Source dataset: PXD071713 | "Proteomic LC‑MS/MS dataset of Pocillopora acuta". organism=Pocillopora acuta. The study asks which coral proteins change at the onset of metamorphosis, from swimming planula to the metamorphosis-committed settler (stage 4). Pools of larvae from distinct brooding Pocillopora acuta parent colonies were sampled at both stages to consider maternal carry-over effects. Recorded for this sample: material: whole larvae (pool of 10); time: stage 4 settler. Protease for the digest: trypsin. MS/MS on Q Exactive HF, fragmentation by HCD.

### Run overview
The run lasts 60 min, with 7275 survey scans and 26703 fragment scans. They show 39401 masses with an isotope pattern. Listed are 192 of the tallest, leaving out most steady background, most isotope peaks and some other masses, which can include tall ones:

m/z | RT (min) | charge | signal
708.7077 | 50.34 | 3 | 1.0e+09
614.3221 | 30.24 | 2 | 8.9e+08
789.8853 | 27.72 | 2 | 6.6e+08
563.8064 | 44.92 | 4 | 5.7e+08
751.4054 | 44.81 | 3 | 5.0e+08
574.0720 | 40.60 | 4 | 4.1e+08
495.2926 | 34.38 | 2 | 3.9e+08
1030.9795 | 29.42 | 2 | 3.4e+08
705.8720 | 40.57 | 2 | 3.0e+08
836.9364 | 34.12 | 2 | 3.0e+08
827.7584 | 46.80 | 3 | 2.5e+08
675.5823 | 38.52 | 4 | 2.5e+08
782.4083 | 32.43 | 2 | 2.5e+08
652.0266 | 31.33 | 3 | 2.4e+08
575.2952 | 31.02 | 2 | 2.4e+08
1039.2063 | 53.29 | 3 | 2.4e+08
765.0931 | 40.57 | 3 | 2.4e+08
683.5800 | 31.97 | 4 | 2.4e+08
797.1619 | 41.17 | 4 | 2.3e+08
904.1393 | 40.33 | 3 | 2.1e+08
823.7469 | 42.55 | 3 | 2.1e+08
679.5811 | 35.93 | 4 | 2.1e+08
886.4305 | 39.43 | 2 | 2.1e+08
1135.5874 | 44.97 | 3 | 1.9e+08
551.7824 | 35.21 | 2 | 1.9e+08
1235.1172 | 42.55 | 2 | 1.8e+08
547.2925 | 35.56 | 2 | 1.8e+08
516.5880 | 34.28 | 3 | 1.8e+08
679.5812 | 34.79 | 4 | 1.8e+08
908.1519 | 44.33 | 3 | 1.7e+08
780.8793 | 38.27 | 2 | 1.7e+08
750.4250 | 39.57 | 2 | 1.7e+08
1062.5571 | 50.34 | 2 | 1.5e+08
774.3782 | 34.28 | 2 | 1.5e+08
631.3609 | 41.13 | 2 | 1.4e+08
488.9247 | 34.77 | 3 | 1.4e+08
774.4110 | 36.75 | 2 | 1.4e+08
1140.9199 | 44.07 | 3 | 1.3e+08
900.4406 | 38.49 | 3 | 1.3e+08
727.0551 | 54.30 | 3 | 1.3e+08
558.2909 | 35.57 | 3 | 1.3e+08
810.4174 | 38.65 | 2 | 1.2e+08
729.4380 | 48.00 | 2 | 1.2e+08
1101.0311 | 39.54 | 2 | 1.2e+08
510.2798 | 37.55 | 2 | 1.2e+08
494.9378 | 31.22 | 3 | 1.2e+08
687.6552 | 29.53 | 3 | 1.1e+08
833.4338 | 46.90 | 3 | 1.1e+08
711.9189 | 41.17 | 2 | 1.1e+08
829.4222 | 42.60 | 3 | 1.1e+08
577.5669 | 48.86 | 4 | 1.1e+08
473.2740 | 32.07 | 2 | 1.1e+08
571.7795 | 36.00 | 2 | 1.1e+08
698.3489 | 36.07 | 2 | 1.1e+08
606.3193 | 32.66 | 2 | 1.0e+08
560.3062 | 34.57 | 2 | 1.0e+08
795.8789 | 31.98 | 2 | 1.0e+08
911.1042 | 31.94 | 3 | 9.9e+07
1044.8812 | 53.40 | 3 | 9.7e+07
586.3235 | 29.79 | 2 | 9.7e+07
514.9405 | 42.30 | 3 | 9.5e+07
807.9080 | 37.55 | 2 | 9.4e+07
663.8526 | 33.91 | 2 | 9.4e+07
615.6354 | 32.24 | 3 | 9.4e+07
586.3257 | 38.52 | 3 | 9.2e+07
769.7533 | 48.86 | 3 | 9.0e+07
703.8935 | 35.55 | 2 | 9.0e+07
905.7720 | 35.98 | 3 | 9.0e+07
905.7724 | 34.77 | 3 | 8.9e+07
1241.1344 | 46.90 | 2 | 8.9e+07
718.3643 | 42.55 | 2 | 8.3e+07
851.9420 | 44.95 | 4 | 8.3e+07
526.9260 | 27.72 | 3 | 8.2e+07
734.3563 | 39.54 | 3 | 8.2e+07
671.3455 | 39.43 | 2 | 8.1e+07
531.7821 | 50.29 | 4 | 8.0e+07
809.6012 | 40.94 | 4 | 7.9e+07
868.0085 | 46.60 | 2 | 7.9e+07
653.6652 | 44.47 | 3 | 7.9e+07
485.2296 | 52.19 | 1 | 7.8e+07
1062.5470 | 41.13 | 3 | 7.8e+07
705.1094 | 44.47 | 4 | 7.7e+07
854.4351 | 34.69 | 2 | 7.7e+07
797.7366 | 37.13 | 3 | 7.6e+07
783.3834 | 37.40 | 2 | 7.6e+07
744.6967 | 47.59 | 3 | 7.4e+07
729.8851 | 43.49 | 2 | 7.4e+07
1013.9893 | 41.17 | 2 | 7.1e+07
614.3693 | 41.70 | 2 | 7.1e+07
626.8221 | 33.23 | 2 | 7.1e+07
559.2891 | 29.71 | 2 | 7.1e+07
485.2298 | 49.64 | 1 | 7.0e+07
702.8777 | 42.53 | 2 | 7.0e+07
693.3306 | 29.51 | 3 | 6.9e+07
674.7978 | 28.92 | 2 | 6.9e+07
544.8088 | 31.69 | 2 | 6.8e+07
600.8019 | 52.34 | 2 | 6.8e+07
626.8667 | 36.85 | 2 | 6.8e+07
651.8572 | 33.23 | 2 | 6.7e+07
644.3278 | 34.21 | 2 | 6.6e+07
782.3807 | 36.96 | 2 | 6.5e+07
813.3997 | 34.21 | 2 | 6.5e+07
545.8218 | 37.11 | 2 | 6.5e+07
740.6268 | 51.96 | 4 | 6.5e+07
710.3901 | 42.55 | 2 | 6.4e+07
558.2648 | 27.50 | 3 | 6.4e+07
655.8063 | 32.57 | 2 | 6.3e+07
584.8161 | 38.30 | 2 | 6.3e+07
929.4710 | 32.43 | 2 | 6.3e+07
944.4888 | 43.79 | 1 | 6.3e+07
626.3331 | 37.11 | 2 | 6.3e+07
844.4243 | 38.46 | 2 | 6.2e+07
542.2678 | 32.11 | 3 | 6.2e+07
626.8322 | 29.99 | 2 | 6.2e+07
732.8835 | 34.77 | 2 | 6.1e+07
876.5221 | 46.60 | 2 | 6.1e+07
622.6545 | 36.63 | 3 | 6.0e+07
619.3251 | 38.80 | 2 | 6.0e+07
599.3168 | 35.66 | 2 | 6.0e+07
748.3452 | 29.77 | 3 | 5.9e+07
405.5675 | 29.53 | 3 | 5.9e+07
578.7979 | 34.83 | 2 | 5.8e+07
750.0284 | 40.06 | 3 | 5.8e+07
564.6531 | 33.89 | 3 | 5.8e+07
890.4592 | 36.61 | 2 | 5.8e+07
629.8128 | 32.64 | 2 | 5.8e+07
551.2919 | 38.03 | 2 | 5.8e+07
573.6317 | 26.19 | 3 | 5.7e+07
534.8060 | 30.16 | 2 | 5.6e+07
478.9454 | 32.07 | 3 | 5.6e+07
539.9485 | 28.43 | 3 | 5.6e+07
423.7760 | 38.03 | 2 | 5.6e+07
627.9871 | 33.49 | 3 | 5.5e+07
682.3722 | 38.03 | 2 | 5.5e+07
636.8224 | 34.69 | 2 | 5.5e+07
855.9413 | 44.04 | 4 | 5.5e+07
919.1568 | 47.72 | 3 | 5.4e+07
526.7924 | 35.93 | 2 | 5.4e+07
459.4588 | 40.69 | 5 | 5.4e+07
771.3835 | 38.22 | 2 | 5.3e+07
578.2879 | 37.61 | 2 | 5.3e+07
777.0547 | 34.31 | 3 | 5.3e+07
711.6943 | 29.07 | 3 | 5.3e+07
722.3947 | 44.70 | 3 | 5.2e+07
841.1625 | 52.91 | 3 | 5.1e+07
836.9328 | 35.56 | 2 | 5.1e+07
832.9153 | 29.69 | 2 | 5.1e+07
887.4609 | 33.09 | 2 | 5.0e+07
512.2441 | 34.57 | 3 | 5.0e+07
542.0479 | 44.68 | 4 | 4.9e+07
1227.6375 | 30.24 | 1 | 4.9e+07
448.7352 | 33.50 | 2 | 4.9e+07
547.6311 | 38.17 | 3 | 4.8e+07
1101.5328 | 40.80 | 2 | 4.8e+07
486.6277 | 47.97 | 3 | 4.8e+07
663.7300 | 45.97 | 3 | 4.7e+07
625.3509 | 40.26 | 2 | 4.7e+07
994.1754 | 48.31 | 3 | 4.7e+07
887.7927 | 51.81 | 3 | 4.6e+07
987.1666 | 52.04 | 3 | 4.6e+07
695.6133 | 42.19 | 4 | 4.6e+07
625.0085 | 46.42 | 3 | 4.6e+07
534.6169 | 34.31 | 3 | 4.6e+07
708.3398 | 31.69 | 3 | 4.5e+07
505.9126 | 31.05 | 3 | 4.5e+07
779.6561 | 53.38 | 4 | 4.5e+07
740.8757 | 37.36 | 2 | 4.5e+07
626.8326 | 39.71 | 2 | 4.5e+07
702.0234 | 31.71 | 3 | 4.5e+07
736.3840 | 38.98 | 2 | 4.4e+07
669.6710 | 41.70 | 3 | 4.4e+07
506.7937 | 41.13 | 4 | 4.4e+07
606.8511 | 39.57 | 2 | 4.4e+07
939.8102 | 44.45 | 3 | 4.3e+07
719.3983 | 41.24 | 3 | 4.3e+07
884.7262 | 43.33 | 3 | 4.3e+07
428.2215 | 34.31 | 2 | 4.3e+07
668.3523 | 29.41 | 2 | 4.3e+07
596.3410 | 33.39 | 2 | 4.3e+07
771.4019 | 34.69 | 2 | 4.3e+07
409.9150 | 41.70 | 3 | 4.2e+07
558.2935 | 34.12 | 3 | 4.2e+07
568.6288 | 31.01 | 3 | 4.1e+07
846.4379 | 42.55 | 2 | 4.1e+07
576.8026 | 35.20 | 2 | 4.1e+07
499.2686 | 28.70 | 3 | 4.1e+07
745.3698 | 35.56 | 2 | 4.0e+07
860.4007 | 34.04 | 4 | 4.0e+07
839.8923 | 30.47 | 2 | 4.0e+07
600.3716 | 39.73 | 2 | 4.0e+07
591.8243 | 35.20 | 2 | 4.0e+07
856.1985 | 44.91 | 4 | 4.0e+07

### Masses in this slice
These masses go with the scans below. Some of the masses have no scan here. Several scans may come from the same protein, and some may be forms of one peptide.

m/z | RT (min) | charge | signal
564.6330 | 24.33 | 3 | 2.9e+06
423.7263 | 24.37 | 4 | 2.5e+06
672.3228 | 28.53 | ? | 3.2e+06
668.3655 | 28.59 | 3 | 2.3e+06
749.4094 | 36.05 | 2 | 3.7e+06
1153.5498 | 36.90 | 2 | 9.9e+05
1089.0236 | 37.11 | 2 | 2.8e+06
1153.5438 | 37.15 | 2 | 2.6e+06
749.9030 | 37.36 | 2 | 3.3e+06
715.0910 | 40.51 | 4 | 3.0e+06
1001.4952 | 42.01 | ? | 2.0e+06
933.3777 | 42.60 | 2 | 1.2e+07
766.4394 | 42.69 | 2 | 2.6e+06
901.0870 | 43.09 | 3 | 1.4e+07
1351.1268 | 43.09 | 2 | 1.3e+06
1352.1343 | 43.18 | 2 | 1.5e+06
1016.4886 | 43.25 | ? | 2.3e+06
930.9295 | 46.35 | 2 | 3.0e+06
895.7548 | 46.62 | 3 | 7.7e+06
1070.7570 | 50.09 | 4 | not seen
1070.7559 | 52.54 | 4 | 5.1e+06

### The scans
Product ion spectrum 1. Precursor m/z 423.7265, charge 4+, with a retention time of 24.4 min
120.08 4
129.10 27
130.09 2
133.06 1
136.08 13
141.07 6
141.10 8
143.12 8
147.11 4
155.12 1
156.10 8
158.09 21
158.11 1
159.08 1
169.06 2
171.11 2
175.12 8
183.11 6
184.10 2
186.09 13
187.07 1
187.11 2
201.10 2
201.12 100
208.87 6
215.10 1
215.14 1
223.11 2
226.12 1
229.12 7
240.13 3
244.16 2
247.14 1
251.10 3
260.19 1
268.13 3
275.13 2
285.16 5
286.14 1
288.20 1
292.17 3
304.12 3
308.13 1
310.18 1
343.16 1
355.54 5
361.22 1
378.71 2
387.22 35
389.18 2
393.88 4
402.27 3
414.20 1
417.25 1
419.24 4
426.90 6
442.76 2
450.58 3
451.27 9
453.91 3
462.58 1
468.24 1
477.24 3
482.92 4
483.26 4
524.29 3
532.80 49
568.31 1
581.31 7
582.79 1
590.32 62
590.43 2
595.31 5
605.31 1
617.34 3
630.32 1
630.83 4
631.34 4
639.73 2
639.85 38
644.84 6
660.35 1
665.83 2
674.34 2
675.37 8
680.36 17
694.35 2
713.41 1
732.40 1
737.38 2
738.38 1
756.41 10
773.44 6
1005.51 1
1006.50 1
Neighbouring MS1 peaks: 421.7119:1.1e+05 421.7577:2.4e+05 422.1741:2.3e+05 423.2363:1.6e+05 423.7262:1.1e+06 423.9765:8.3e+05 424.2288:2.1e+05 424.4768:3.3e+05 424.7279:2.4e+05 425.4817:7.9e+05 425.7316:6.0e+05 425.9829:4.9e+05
Best match: DINAVDYKPTRPFR, probability 0.99
Protein: Actin-interacting protein 1 (PMEA_00027169, A0AAU9XQI3, Pocillopora meandrina)
Fragment annotation:
  120.08 immonium F
  136.08 immonium Y
  143.12 int(AV-CO)
  158.09 y1-NH3
  171.11 int(AV)
  175.12 y1
  186.09 int(NA)
  187.11 int(VD-CO)
  201.12 a2
  215.10 int(VD)
  229.12 b2
  285.16 int(NAV)
  286.14 int(AVD)
  292.17 int(YK)
  343.16 b3
  355.54 y8+++
  378.71 y6-NH3++
  387.22 y6++
  393.88 y9+++
  414.20 b4
  419.24 y3
  426.90 y10+++
  442.76 y7-NH3++
  450.58 y11+++
  451.27 y7++
  524.29 y8-NH3++
  532.80 y8++
  581.31 y9-H2O++
  590.32 y9++
  639.85 y10++
  675.37 y11++
  756.41 y6-NH3
  773.44 y6

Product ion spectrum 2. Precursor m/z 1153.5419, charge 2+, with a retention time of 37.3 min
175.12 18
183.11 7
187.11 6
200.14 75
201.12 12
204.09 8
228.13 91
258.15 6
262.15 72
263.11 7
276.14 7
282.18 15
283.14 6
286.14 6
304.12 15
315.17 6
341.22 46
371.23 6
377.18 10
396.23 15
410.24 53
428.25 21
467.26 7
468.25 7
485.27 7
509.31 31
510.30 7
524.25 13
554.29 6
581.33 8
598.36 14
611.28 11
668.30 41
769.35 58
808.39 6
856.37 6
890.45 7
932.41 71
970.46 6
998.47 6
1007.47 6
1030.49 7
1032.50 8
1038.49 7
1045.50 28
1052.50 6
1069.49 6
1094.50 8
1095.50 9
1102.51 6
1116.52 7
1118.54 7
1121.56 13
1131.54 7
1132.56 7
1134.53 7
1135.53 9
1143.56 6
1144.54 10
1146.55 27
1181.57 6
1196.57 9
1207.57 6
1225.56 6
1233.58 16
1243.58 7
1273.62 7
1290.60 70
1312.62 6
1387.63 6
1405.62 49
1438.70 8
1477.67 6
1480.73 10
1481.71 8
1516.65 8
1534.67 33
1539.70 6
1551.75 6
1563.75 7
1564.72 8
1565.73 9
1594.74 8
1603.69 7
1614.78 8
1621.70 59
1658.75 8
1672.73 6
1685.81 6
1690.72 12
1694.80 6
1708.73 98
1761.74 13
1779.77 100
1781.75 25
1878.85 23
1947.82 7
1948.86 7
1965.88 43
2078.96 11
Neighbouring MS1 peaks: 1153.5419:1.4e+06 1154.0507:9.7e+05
Best match: NILSVASSEDGSTLYTGSFDSR, probability 0.99
Protein: Actin-interacting protein 1 (PMEA_00027169, A0AAU9XQI3, Pocillopora meandrina)
Fragment annotation:
  175.12 y1
  183.11 int(LS-H2O)
  187.11 int(SV)
  200.14 a2
  201.12 int(LS)
  228.13 b2
  258.15 int(SVA)
  262.15 y2
  263.11 int(FD)
  341.22 b3
  371.23 int(LSVA)
  377.18 y3
  410.24 b4-H2O
  428.25 b4
  509.31 b5-H2O
  524.25 y4
  581.33 b6-NH3
  598.36 b6
  611.28 y5
  668.30 y6
  769.35 y7
  932.41 y8
  1045.50 y9
  1144.54 p-H2O++
  1146.55 y10
  1233.58 y11
  1243.58 b13-H2O
  1290.60 y12
  1387.63 y13-H2O
  1405.62 y13
  1516.65 y14-H2O
  1534.67 y14
  1603.69 y15-H2O
  1621.70 y15
  1690.72 y16-H2O
  1708.73 y16
  1761.74 y17-H2O
  1779.77 y17
  1878.85 y18
  1948.86 y19-NH3
  1965.88 y19
  2078.96 y20

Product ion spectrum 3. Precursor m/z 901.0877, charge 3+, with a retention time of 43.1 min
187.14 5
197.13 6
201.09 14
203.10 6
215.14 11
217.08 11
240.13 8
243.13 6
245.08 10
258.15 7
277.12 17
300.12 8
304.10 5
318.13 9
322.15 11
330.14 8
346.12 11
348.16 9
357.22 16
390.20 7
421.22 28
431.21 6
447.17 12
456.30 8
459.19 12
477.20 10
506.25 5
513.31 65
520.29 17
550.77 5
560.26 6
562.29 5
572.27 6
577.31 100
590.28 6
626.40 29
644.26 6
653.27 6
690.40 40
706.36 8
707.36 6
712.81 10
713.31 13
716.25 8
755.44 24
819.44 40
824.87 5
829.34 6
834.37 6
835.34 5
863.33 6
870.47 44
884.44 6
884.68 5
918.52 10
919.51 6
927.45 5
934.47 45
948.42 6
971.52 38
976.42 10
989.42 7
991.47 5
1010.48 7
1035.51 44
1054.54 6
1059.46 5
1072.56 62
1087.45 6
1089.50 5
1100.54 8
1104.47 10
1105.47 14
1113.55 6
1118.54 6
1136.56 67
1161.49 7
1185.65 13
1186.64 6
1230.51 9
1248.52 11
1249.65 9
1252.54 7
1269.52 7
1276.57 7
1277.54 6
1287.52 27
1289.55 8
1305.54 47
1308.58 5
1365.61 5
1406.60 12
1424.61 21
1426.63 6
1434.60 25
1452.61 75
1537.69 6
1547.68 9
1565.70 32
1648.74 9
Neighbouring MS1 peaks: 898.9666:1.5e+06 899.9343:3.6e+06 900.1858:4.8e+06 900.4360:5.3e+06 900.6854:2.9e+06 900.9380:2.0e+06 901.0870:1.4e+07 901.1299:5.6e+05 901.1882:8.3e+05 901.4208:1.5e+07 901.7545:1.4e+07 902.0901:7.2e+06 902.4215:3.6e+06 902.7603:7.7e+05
Best match: EAFELFDHDGSGFITTDEIGVVM[Oxidation]R, probability 0.99
Protein: EF-hand domain-containing protein (pdam_00011430, A0A3M6URJ8, Pocillopora damicornis)
Fragment annotation:
  187.14 int(IT-CO)
  197.13 int(IT-H2O)
  201.09 b2
  203.10 int(TT)
  215.14 int(IT)
  217.08 int(TD)
  243.13 int(EL)
  245.08 int(DE)
  277.12 int(FE)
  300.12 int(TTD-H2O)
  318.13 int(TTD)
  322.15 y2
  330.14 b3-H2O
  346.12 int(TDE)
  348.16 b3
  357.22 y3-CH4SO
  390.20 int(FEL)
  421.22 y3
  431.21 int(ITTD)
  447.17 int(TTDE)
  459.19 b4-H2O
  477.20 b4
  513.31 y5-CH4SO
  520.29 y4
  562.29 a5
  572.27 b5-H2O
  577.31 y5
  590.28 b5
  626.40 y6-CH4SO
  644.26 b12-H2O++
  653.27 b12++
  690.40 y6
  755.44 y7-CH4SO
  819.44 y7
  824.87 b15-H2O++
  834.37 b7-H2O
  870.47 y8-CH4SO
  934.47 y8
  971.52 y9-CH4SO
  1035.51 y9
  1072.56 y10-CH4SO
  1104.47 b9
  1136.56 y10
  1161.49 b10
  1185.65 y11-CH4SO
  1230.51 b11-H2O
  1248.52 b11
  1249.65 y11
  1277.54 a12
  1287.52 b12-H2O
  1305.54 b12
  1424.61 a13
  1434.60 b13-H2O
  1452.61 b13
  1537.69 a14
  1547.68 b14-H2O
  1565.70 b14
  1648.74 b15-H2O

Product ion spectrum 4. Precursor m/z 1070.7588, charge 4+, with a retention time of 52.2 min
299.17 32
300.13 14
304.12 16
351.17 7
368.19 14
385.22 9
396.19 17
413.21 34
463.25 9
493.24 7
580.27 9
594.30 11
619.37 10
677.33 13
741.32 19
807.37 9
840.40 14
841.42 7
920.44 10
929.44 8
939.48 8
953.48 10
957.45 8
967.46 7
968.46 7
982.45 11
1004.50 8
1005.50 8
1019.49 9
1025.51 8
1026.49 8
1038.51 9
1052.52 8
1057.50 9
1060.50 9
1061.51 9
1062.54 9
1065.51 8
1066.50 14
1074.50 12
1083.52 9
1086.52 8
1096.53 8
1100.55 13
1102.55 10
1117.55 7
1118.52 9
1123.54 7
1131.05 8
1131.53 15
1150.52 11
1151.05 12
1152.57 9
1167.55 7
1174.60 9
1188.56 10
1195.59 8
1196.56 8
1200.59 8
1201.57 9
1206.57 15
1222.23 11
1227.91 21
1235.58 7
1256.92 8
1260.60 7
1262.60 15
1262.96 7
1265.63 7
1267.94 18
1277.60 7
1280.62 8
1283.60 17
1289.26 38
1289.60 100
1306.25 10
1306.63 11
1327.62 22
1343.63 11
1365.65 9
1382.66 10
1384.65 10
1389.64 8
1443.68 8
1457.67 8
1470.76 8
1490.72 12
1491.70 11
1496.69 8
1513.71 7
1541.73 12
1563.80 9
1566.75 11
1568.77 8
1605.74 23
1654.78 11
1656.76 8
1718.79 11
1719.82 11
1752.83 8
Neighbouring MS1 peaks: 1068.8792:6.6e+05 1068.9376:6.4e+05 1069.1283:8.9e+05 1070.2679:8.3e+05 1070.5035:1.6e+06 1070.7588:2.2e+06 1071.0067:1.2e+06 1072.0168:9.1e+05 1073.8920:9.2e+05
Best match: LGQNPSPSELEDLIRDVDADNSGHIDFNEFLVM[Oxidation]MSQTK as its M+2 isotope, probability 0.80 / LGQNPSPSELEDLIRDVDADNSGHIDFNEFLVMM[Oxidation]SQTK as its M+2 isotope, probability 0.20
Positional isomers that this scan does not fully resolve.
Protein: EF-hand domain-containing protein (pdam_00011430, A0A3M6URJ8, Pocillopora damicornis)
Fragment annotation (best match):
  299.17 b3
  300.13 int(GQN)
  385.22 a4
  396.19 b4-NH3
  413.21 b4
  463.25 y4
  493.24 b5-NH3
  580.27 b6-NH3
  594.30 y5
  677.33 b7-NH3
  741.32 y6
  840.40 y7
  953.48 y8
  1005.50 b10-H2O
  1025.51 b19++
  1057.50 y18++
  1074.50 b20-NH3++
  1083.52 y9-NH3
  1100.55 y9
  1118.52 y20-CH4SO++
  1123.54 y29+++
  1131.05 b21-H2O++
  1131.53 b21-NH3++
  1150.52 y20++
  1152.57 b11
  1227.91 y32+++
  1256.92 y33+++
  1280.62 b24++
  1289.26 y34+++
  1289.60 y34+++ M+1
  1343.63 y11
  1490.72 y12
  1541.73 y13-CH4SO
  1605.74 y13
  1654.78 b30-NH3++
  1718.79 y14
  1719.82 b31++

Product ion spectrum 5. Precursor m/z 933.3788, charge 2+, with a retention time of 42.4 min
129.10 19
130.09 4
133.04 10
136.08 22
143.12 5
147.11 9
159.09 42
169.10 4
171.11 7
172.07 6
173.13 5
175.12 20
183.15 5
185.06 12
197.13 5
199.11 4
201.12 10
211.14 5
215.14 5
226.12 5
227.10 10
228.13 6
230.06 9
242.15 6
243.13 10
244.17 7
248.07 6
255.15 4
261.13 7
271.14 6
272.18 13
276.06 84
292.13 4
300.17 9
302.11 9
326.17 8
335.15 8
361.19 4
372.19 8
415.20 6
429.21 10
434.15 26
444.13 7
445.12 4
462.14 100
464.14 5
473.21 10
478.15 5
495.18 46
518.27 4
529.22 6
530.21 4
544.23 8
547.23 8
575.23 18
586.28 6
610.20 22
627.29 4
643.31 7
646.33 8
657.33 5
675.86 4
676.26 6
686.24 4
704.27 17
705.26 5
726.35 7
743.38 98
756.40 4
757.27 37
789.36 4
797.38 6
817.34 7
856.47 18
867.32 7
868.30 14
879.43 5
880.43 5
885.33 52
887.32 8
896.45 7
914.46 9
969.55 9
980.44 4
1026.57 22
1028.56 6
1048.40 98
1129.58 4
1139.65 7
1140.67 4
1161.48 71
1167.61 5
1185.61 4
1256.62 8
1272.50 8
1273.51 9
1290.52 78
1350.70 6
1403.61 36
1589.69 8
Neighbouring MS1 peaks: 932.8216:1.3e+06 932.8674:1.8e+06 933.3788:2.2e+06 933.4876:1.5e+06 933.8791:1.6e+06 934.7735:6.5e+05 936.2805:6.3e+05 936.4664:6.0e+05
Best match: not identified
Seems to contain ions of: C[Carbamidomethyl]DWLELYQFDC[Carbamidomethyl]C[Carbamidomethyl]R, charge 2, m/z 932.88; its peaks: y1 175.12, b2 276.06, y2 335.15, b3 462.14, y3 495.18, b4 575.23, b5 704.27, y5 757.27, y6 885.33, y7 1048.40, y8 1161.48, y9 1290.52, y10 1403.61, y11 1589.69

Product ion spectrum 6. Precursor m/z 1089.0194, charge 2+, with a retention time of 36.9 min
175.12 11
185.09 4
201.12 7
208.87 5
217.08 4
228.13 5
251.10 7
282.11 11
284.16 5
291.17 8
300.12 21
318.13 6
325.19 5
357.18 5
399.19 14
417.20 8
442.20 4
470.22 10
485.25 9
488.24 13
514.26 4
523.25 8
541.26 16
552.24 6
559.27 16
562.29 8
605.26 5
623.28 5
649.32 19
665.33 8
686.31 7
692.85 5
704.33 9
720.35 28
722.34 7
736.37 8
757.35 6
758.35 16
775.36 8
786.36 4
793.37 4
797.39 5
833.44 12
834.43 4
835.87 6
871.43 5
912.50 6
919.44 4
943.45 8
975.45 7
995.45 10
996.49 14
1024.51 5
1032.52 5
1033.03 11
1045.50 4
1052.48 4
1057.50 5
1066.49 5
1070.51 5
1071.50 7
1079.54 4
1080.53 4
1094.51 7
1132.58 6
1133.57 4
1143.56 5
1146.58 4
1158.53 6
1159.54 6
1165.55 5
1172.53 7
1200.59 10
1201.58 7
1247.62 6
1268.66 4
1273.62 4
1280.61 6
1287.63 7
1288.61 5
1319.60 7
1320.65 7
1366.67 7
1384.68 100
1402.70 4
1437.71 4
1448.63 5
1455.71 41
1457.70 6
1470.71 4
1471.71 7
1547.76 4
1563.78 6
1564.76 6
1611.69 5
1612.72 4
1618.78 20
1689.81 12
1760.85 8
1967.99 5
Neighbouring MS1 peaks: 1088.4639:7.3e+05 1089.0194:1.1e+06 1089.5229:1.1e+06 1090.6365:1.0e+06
Best match: DTTVAAYAPSGFYIASGDVSGK, probability 0.99
Protein: Actin-interacting protein 1 (PMEA_00027169, A0AAU9XQI3, Pocillopora meandrina)
Fragment annotation:
  185.09 int(PS)
  201.12 int(TV)
  217.08 b2
  291.17 y3
  300.12 b3-H2O
  318.13 b3
  399.19 b4-H2O
  417.20 b4
  470.22 b5-H2O
  488.24 b5
  541.26 b6-H2O
  559.27 b6
  562.29 y6
  649.32 y7
  665.33 int(PSGFYI)
  692.85 y14++
  704.33 b7-H2O
  720.35 y8
  722.34 b7
  775.36 b8-H2O
  793.37 b8
  833.44 y9
  1143.56 y11
  1200.59 y12
  1287.63 y13
  1366.67 y14-H2O
  1384.68 y14
  1437.71 y15-H2O
  1455.71 y15
  1457.70 b14
  1618.78 y16
  1689.81 y17
  1760.85 y18

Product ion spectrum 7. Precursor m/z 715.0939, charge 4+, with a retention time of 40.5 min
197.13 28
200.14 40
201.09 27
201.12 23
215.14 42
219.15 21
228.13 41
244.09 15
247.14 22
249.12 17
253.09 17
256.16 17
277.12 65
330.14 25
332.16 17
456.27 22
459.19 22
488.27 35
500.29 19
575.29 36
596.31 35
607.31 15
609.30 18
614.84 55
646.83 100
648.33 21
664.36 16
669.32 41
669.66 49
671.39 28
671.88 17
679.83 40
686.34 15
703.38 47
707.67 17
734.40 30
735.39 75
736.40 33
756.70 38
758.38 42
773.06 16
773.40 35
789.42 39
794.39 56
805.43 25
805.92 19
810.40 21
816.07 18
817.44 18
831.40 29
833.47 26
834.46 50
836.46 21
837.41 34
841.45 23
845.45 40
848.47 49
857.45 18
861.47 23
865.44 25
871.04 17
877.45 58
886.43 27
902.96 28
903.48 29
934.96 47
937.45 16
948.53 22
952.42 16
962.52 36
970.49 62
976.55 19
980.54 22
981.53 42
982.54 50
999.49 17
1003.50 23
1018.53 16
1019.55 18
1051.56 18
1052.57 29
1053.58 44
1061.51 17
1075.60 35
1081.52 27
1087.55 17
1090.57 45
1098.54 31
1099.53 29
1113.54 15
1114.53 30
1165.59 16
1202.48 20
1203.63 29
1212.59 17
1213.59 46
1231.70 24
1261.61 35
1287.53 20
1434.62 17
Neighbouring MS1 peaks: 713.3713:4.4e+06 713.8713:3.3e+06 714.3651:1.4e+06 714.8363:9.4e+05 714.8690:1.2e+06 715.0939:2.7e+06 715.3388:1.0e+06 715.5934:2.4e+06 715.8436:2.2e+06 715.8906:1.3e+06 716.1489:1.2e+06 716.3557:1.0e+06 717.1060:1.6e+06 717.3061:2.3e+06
Best match: EAFELFDHDGSGFITTDEIGVVM[Oxidation]RR, probability 0.99
Protein: EF-hand domain-containing protein (pdam_00011430, A0A3M6URJ8, Pocillopora damicornis)
Fragment annotation:
  201.09 b2
  256.16 int(GVV)
  330.14 b3-H2O
  456.27 y8-CH4SO++
  459.19 b4-H2O
  488.27 y8++
  596.31 y10++
  614.84 y11-CH4SO++
  646.83 y11++
  703.38 y12++
  707.67 y19+++
  756.70 y20+++
  794.39 y21+++
  805.43 y14++
  837.41 y22+++
  845.45 y16-CH4SO++
  877.45 y16++
  886.43 y23+++
  902.96 y17-CH4SO++
  934.96 y17++
  1003.50 y18++
  1090.57 y9
  1287.53 b12-H2O
Likely co-fragmented peptide: APYQEFTDFLAK, charge 2, m/z 715.35; its peaks: b3 332.16, y7 841.45, y8 970.49, y9 1098.54, y10 1261.61

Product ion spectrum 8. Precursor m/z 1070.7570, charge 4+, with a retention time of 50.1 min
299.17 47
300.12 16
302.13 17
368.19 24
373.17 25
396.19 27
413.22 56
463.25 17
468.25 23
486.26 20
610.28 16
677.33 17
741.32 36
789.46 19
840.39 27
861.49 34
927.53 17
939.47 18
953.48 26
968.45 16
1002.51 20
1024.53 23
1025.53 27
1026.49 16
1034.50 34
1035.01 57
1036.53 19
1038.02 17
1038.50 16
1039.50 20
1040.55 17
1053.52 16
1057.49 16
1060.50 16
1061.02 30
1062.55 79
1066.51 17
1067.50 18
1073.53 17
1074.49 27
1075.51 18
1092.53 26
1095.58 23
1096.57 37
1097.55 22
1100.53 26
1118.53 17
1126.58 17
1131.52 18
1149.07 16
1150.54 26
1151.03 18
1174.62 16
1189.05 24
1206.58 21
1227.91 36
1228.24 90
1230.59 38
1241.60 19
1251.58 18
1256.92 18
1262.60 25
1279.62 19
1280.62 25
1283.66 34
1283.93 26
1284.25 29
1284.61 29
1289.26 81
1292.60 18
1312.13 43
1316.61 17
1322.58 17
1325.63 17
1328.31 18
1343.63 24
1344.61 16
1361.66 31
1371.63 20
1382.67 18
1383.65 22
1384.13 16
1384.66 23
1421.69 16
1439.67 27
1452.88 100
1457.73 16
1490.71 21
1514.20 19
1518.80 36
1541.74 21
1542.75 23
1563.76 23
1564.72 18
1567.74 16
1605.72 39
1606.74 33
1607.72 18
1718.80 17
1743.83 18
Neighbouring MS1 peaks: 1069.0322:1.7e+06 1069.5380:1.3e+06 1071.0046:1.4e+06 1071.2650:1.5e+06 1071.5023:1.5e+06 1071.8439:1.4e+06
Best match: LGQNPSPSELEDLIRDVDADNSGHIDFNEFLVMM[Oxidation]SQTK as its M+2 isotope, probability 0.75 / LGQNPSPSELEDLIRDVDADNSGHIDFNEFLVM[Oxidation]MSQTK as its M+2 isotope, probability 0.15
Positional isomers that this scan does not fully resolve.
Protein: EF-hand domain-containing protein (pdam_00011430, A0A3M6URJ8, Pocillopora damicornis)
Fragment annotation (best match):
  299.17 b3
  396.19 b4-NH3
  413.22 b4
  463.25 y4
  610.28 y5
  677.33 b7-NH3
  741.32 y6
  840.39 y7
  953.48 y8
  1057.49 y18++
  1074.49 b20-NH3++
  1100.53 y9
  1131.52 b21-NH3++
  1150.54 y20++
  1227.91 y32+++
  1228.24 y32+++ M+1
  1256.92 y33+++
  1280.62 b24++
  1289.26 y34+++
  1325.63 y11-H2O
  1343.63 y11
  1384.13 y24-H2O++
  1490.71 y12
  1541.74 y13-CH4SO
  1542.75 y13-CH4SO M+1
  1563.76 y27++
  1605.72 y13
  1718.80 y14

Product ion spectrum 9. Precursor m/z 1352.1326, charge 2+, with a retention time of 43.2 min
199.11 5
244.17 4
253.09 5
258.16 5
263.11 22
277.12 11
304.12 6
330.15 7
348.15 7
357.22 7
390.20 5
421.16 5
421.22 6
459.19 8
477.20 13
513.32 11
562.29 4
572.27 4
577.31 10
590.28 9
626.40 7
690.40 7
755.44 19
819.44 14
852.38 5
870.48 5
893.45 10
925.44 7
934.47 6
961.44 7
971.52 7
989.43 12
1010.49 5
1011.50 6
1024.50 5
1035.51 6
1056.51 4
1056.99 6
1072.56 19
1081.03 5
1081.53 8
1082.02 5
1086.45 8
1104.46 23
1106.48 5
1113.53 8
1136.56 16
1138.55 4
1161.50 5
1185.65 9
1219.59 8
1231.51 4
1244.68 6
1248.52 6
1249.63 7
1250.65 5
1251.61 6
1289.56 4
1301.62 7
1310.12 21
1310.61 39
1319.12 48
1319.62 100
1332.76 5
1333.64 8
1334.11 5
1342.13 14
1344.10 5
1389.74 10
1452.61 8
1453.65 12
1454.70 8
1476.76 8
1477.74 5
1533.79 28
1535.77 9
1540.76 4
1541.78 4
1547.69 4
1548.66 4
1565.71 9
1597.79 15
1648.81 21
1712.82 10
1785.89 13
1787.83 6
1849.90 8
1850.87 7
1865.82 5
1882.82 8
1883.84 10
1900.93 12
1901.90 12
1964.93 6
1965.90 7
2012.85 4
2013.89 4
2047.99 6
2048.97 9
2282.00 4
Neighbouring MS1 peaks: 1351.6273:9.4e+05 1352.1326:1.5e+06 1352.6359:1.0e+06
Best match: EAFELFDHDGSGFITTDEIGVVM[Oxidation]R as its M+2 isotope, probability 0.99
Protein: EF-hand domain-containing protein (pdam_00011430, A0A3M6URJ8, Pocillopora damicornis)
Fragment annotation:
  258.16 y2-CH4SO
  330.15 b3-H2O
  348.15 b3
  357.22 y3-CH4SO
  390.20 int(FEL)
  421.22 y3
  459.19 b4-H2O
  477.20 b4
  513.32 y5-CH4SO
  562.29 a5
  572.27 b5-H2O
  577.31 y5
  590.28 b5
  626.40 y6-CH4SO
  690.40 y6
  755.44 y7-CH4SO
  819.44 y7
  852.38 b7
  893.45 y17-CH4SO++
  925.44 y17++
  934.47 y8
  961.44 a8
  971.52 y9-CH4SO
  989.43 b8
  1024.50 y19-CH4SO++
  1035.51 y9
  1056.51 y19++
  1072.56 y10-CH4SO
  1086.45 b9-H2O
  1104.46 b9
  1136.56 y10
  1161.50 b10
  1185.65 y11-CH4SO
  1248.52 b11
  1249.63 y11
  1342.13 p-H2O++
  1389.74 y13-CH4SO
  1452.61 b13
  1533.79 y15-CH4SO
  1540.76 y14
  1547.69 b14-H2O
  1565.71 b14
  1597.79 y15
  1712.82 y16
  1785.89 y17-CH4SO
  1849.90 y17
  1882.82 b17
  1883.84 b17 M+1
  1964.93 y18

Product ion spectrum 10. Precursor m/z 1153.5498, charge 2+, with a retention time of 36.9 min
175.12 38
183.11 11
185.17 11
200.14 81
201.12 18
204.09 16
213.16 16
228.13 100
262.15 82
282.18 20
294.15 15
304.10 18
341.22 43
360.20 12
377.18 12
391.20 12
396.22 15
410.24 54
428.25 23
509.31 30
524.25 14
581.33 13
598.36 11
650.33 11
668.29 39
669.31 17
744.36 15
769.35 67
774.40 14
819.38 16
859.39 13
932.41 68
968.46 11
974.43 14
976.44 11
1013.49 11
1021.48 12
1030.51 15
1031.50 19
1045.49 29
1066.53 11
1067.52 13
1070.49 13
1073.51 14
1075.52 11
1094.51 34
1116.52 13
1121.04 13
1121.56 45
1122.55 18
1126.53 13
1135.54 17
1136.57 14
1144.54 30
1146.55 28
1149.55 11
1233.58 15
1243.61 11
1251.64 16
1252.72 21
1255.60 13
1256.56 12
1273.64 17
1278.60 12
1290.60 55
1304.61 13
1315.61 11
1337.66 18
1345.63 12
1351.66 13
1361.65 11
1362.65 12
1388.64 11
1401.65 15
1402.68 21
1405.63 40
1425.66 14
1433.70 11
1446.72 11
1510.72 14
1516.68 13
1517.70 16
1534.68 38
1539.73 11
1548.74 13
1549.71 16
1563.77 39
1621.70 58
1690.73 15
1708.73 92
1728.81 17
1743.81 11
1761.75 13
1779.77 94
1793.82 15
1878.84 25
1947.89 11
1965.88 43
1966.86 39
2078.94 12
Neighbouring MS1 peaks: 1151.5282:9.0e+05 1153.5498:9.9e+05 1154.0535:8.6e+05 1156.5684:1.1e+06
Same precursor as scan 2 and at about the same time. Recurring here: that scan's y13, y14, y15, y16, y17, y18, y19 and y20.
Best match: NILSVASSEDGSTLYTGSFDSR, probability 0.90
Protein: Actin-interacting protein 1 (PMEA_00027169, A0AAU9XQI3, Pocillopora meandrina)
Fragment annotation:
  175.12 y1
  183.11 int(LS-H2O)
  200.14 a2
  201.12 int(LS)
  228.13 b2
  262.15 y2
  341.22 b3
  377.18 y3
  410.24 b4-H2O
  428.25 b4
  509.31 b5-H2O
  524.25 y4
  581.33 b6-NH3
  598.36 b6
  668.29 y6
  769.35 y7
  932.41 y8
  974.43 y19-H2O++
  1045.49 y9
  1073.51 b11
  1144.54 p-H2O++
  1146.55 y10
  1233.58 y11
  1290.60 y12
  1405.63 y13
  1516.68 y14-H2O
  1517.70 y14-H2O M+1
  1534.68 y14
  1621.70 y15
  1690.73 y16-H2O
  1708.73 y16
  1761.75 y17-H2O
  1779.77 y17
  1878.84 y18
  1947.89 y19-H2O
  1965.88 y19
  2078.94 y20

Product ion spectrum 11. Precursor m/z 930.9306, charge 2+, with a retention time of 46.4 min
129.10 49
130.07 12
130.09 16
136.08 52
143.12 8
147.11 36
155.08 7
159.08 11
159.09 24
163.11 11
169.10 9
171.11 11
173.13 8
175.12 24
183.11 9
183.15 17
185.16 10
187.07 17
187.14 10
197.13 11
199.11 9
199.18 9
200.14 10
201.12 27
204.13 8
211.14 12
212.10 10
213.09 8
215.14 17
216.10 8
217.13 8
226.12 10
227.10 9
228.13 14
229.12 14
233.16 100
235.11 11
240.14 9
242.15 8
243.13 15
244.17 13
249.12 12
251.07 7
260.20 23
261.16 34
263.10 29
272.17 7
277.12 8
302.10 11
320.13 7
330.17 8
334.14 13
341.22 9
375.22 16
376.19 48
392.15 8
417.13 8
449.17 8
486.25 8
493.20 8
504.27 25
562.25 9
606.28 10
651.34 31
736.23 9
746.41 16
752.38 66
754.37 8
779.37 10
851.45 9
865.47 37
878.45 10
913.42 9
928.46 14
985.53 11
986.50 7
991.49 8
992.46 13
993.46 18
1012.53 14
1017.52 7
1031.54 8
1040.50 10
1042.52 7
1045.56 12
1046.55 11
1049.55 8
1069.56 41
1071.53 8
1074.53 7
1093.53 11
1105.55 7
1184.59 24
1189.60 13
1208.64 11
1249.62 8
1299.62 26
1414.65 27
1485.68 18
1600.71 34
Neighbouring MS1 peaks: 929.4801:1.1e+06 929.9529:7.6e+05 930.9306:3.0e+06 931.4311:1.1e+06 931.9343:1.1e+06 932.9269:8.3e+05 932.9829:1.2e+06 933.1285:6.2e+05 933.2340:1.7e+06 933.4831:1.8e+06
Best match: LFDADDDGFITFEDLK, probability 0.99
Protein: EF-hand domain-containing protein (pdam_00011430, A0A3M6URJ8, Pocillopora damicornis)
Fragment annotation:
  129.10 y1-H2O
  130.09 y1-NH3
  147.11 y1
  233.16 a2
  260.20 y2
  261.16 b2
  302.10 int(DAD)
  320.13 int(DGF)
  334.14 int(FDA)
  375.22 y3
  376.19 b3
  392.15 int(FED)
  417.13 int(DADD)
  449.17 int(FDAD)
  486.25 y4-H2O
  493.20 int(TFED)
  504.27 y4
  562.25 b5
  651.34 y5
  752.38 y6
  865.47 y7
  1012.53 y8
  1069.56 y9
  1184.59 y10
  1299.62 y11
  1414.65 y12
  1485.68 y13
  1600.71 y14

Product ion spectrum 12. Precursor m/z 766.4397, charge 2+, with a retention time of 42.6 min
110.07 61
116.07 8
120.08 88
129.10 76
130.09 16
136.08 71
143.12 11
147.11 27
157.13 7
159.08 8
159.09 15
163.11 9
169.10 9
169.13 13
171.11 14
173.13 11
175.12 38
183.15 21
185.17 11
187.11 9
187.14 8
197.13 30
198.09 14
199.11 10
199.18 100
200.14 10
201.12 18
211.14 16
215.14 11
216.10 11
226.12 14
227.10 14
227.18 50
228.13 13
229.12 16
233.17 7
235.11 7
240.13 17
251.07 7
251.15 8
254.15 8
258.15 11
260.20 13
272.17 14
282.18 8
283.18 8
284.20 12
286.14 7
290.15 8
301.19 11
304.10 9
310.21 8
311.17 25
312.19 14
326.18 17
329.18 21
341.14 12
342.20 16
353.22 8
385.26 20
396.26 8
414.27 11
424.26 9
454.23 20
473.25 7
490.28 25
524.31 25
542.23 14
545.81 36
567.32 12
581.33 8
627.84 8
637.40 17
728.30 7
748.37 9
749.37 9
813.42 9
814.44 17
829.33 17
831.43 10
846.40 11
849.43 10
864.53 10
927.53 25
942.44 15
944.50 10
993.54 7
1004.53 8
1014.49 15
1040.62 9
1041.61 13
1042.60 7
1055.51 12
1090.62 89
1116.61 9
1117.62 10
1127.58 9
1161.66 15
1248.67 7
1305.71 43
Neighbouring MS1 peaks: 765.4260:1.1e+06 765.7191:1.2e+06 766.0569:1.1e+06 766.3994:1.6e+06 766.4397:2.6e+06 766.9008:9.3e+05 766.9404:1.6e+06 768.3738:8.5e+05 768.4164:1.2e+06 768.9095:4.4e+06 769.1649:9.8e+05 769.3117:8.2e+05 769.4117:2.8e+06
Best match: LLGSAPENIITYLK, probability 0.99
Protein: folate gamma-glutamyl hydrolase (PMEA_00017912, A0AAU9X5N3, Pocillopora meandrina)
Fragment annotation:
  129.10 y1-H2O
  130.09 y1-NH3
  136.08 immonium Y
  147.11 y1
  198.09 int(GSA-H2O)
  199.18 a2
  216.10 int(GSA)
  227.18 b2
  240.13 int(LGS-H2O)
  258.15 int(LGS)
  260.20 y2
  284.20 b3
  329.18 int(LGSA)
  341.14 int(PEN)
  353.22 b4-H2O
  454.23 int(PENI)
  524.31 y4
  545.81 y9++
  567.32 int(PENII)
  581.33 y10++
  637.40 y5
  1090.62 y9
  1161.66 y10
  1305.71 y12

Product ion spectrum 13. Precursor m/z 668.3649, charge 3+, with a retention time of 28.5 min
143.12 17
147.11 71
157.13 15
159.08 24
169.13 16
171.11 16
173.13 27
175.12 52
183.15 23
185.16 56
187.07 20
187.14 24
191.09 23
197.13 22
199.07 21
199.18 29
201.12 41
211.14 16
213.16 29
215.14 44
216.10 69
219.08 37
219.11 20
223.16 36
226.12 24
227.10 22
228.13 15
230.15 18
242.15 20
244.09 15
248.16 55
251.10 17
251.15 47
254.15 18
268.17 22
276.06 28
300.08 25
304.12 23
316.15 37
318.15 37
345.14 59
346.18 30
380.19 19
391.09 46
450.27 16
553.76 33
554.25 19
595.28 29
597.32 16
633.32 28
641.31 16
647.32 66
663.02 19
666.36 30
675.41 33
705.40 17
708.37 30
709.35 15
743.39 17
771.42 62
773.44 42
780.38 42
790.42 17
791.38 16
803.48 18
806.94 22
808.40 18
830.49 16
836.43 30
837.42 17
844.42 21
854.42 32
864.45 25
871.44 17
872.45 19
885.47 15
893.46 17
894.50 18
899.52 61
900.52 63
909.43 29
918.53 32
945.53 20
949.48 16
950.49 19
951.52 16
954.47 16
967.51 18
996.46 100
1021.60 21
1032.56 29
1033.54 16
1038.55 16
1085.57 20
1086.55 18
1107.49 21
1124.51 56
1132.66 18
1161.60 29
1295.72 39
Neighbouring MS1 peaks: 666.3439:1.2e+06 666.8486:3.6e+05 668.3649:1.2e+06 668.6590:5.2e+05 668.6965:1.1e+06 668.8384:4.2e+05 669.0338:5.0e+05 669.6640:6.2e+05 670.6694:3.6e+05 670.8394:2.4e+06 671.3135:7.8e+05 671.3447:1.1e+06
Best match: TNEIHIYTLDKNTLVTK, probability 0.99
Protein: Actin-interacting protein 1 (PMEA_00027169, A0AAU9XQI3, Pocillopora meandrina)
Fragment annotation:
  147.11 y1
  199.07 b2-NH3
  216.10 b2
  230.15 y2-H2O
  248.16 y2
  345.14 b3
  380.19 int(EIH)
  595.28 b5
  675.41 y6
  708.37 b6
  773.44 y13++
  871.44 b7
  872.45 b7 M+1
  894.50 y15++
  951.52 y16++
  954.47 b8-H2O
  1085.57 b9
  1132.66 y10
  1295.72 y11

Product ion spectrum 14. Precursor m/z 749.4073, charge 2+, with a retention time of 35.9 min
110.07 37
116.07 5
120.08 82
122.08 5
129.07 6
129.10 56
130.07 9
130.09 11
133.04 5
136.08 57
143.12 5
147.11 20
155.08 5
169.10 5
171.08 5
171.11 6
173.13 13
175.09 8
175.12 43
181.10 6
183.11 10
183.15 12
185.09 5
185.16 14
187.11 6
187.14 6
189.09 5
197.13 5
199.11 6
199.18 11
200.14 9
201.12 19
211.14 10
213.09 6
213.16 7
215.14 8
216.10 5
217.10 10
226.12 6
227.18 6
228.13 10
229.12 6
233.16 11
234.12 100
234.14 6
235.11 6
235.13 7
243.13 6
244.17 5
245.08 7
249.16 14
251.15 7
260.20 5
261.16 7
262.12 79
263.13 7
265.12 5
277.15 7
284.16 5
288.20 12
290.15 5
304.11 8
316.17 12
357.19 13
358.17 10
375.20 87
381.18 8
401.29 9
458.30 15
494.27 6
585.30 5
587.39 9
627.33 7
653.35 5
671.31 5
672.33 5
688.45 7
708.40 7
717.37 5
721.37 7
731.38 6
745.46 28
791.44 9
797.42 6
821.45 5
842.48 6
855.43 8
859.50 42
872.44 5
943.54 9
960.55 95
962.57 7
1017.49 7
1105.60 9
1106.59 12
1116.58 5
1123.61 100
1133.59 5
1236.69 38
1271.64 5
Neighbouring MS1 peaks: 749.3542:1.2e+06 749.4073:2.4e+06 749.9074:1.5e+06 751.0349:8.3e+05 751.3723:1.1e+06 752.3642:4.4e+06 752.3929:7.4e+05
Best match: NFLYTNGTSVIIR, probability 0.99
Protein: Actin-interacting protein 1 (PMEA_00027169, A0AAU9XQI3, Pocillopora meandrina)
Fragment annotation:
  120.08 immonium F
  136.08 immonium Y
  169.10 int(SV-H2O)
  171.08 int(TS-H2O)
  175.12 y1
  185.16 int(VI-CO)
  187.11 int(SV)
  189.09 int(TS)
  199.18 int(II-CO)
  213.16 int(VI)
  216.10 int(TN)
  227.18 int(II)
  233.16 int(FL-CO)
  234.12 a2
  249.16 int(LY-CO)
  261.16 int(FL)
  262.12 b2
  265.12 int(YT)
  277.15 int(LY)
  288.20 y2
  357.19 b3-H2O
  358.17 b3-NH3
  375.20 b3
  401.29 y3
  587.39 y5
  745.46 y7
  842.48 y8-NH3
  859.50 y8
  960.55 y9
  1105.60 y10-H2O
  1106.59 y10-NH3
  1123.61 y10
  1236.69 y11

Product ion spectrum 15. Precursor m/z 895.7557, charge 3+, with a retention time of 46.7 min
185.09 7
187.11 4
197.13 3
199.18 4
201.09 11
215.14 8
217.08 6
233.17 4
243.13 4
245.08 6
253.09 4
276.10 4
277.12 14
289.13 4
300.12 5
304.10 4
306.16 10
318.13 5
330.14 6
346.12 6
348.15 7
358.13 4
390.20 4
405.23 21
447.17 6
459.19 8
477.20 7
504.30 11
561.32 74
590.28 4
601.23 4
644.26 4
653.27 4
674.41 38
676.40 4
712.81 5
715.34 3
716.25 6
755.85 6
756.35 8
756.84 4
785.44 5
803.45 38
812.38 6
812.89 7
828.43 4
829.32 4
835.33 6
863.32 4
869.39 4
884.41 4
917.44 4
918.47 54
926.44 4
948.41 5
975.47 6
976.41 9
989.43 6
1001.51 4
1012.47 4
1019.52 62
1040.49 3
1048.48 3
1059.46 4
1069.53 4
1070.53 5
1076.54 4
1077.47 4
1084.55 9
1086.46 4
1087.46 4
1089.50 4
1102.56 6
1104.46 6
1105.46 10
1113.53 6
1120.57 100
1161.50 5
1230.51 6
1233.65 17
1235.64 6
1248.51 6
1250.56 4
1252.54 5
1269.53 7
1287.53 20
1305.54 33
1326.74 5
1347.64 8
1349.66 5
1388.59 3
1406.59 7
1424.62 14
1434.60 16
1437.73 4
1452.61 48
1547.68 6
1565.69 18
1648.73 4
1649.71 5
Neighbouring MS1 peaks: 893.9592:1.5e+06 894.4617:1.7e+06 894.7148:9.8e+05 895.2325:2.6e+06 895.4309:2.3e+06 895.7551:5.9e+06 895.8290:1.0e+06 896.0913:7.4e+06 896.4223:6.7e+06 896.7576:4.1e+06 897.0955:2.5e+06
Compared with scan 3, this peptide measures about 16.00 Da lighter. The peaks in common include scan 3's b3, b4, b5, b9, b11, b12, b13 and b14. Moved by the same mass: that scan's y2 to 306.16, y3 to 405.23, y4 to 504.30, y5 to 561.32, y6 to 674.41.
Best match: EAFELFDHDGSGFITTDEIGVVMR, probability 0.99
Protein: EF-hand domain-containing protein (pdam_00011430, A0A3M6URJ8, Pocillopora damicornis)
Fragment annotation:
  197.13 int(IT-H2O)
  201.09 b2
  215.14 int(IT)
  217.08 int(TD)
  243.13 int(EL)
  245.08 int(DE)
  253.09 int(DH)
  277.12 int(FE)
  289.13 y2-NH3
  300.12 int(TTD-H2O)
  306.16 y2
  318.13 int(TTD)
  330.14 b3-H2O
  346.12 int(TDE)
  348.15 b3
  390.20 int(FEL)
  405.23 y3
  447.17 int(TTDE)
  459.19 b4-H2O
  477.20 b4
  504.30 y4
  561.32 y5
  590.28 b5
  644.26 b12-H2O++
  674.41 y6
  803.45 y7
  917.44 y17++
  918.47 y8
  989.43 b8
  1001.51 y9-H2O
  1019.52 y9
  1048.48 y19++
  1086.46 b9-H2O
  1087.46 b9-H2O M+1
  1102.56 y10-H2O
  1104.46 b9
  1120.57 y10
  1230.51 b11-H2O
  1233.65 y11
  1248.51 b11
  1287.53 b12-H2O
  1305.54 b12
  1424.62 a13
  1434.60 b13-H2O
  1452.61 b13
  1547.68 b14-H2O
  1565.69 b14
  1648.73 b15-H2O

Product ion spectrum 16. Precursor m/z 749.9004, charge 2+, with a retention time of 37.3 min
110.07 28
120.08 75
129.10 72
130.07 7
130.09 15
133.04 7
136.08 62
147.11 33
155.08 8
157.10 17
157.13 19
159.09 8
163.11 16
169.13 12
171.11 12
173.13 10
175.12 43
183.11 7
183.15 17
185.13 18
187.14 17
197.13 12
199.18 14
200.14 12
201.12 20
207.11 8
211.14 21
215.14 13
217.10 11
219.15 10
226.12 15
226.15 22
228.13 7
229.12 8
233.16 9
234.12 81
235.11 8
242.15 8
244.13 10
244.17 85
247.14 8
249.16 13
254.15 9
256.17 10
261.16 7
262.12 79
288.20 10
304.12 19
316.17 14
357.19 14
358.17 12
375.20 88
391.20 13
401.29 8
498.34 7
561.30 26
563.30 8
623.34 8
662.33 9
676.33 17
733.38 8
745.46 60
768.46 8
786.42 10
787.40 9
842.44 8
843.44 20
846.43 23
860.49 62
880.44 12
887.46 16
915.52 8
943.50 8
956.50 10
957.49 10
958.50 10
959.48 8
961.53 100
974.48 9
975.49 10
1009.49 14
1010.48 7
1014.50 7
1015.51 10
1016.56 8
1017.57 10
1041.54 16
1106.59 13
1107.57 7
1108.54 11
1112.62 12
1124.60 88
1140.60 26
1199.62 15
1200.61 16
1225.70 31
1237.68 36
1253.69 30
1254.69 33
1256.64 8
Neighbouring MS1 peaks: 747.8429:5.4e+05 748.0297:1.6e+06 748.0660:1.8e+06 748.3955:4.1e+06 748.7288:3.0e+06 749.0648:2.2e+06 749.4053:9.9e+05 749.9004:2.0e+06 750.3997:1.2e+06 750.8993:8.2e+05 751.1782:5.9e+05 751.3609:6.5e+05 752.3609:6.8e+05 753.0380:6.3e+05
Relative to scan 14, the neutral mass is about 0.99 Da heavier. The peaks in common include scan 14's b2, b3, y1, y2, y3 and y7. Shifted by that mass: scan 14's y8 to 860.49, y9 to 961.53, y10 to 1124.60, y11 to 1237.68.
Best match: NFLYTN[Deamidated]GTSVIIR, probability 0.99
Protein: Actin-interacting protein 1 (PMEA_00027169, A0AAU9XQI3, Pocillopora meandrina)
Fragment annotation:
  120.08 immonium F
  136.08 immonium Y
  175.12 y1
  233.16 int(FL-CO)
  234.12 a2
  261.16 int(FL)
  262.12 b2
  288.20 y2
  357.19 b3-H2O
  358.17 b3-NH3
  375.20 b3
  401.29 y3
  745.46 y7
  860.49 y8
  961.53 y9
  1106.59 y10-H2O
  1107.57 y10-NH3
  1124.60 y10
  1237.68 y11

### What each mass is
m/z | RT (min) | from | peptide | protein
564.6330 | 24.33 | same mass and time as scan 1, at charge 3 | DINAVDYKPTRPFR | Actin-interacting protein 1 (A0AAU9XQI3)
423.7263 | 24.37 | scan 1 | DINAVDYKPTRPFR | Actin-interacting protein 1 (A0AAU9XQI3)
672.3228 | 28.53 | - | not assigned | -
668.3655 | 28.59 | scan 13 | TNEIHIYTLDKNTLVTK | Actin-interacting protein 1 (A0AAU9XQI3)
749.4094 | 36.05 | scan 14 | NFLYTNGTSVIIR | Actin-interacting protein 1 (A0AAU9XQI3)
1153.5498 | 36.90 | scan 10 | NILSVASSEDGSTLYTGSFDSR | Actin-interacting protein 1 (A0AAU9XQI3)
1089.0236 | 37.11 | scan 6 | DTTVAAYAPSGFYIASGDVSGK | Actin-interacting protein 1 (A0AAU9XQI3)
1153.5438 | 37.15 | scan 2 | NILSVASSEDGSTLYTGSFDSR | Actin-interacting protein 1 (A0AAU9XQI3)
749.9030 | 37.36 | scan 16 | NFLYTN[Deamidated]GTSVIIR | Actin-interacting protein 1 (A0AAU9XQI3)
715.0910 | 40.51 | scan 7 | EAFELFDHDGSGFITTDEIGVVM[Oxidation]RR | EF-hand domain-containing protein (A0A3M6URJ8)
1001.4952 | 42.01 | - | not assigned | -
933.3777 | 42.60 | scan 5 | not assigned | -
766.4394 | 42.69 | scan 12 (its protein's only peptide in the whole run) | LLGSAPENIITYLK | folate gamma-glutamyl hydrolase (A0AAU9X5N3) (rests on one peptide)
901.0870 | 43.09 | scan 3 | EAFELFDHDGSGFITTDEIGVVM[Oxidation]R | EF-hand domain-containing protein (A0A3M6URJ8)
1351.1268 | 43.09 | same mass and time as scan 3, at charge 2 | EAFELFDHDGSGFITTDEIGVVM[Oxidation]R | EF-hand domain-containing protein (A0A3M6URJ8)
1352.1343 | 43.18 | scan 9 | EAFELFDHDGSGFITTDEIGVVM[Oxidation]R as its M+2 isotope | EF-hand domain-containing protein (A0A3M6URJ8)
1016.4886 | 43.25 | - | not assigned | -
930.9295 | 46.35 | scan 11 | LFDADDDGFITFEDLK | EF-hand domain-containing protein (A0A3M6URJ8)
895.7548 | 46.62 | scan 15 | EAFELFDHDGSGFITTDEIGVVMR | EF-hand domain-containing protein (A0A3M6URJ8)
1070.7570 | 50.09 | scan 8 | LGQNPSPSELEDLIRDVDADNSGHIDFNEFLVMM[Oxidation]SQTK as its M+2 isotope (site uncertain) | EF-hand domain-containing protein (A0A3M6URJ8)
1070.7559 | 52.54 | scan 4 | LGQNPSPSELEDLIRDVDADNSGHIDFNEFLVM[Oxidation]MSQTK as its M+2 isotope (site uncertain) | EF-hand domain-containing protein (A0A3M6URJ8)

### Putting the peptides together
- Scans 1, 2, 6, 10, 13, 14 and 16: 5 peptides of Actin-interacting protein 1 (PMEA_00027169, A0AAU9XQI3, Pocillopora meandrina). These scans cover residues 31-43, 60-81, 148-161, 322-343 and 461-477 of its 602 residues.
- Scans 3, 4, 7, 8, 9, 11 and 15: 4 peptides of EF-hand domain-containing protein (pdam_00011430, A0A3M6URJ8, Pocillopora damicornis). These scans cover residues 63-125 and 139-154 of its 312 residues.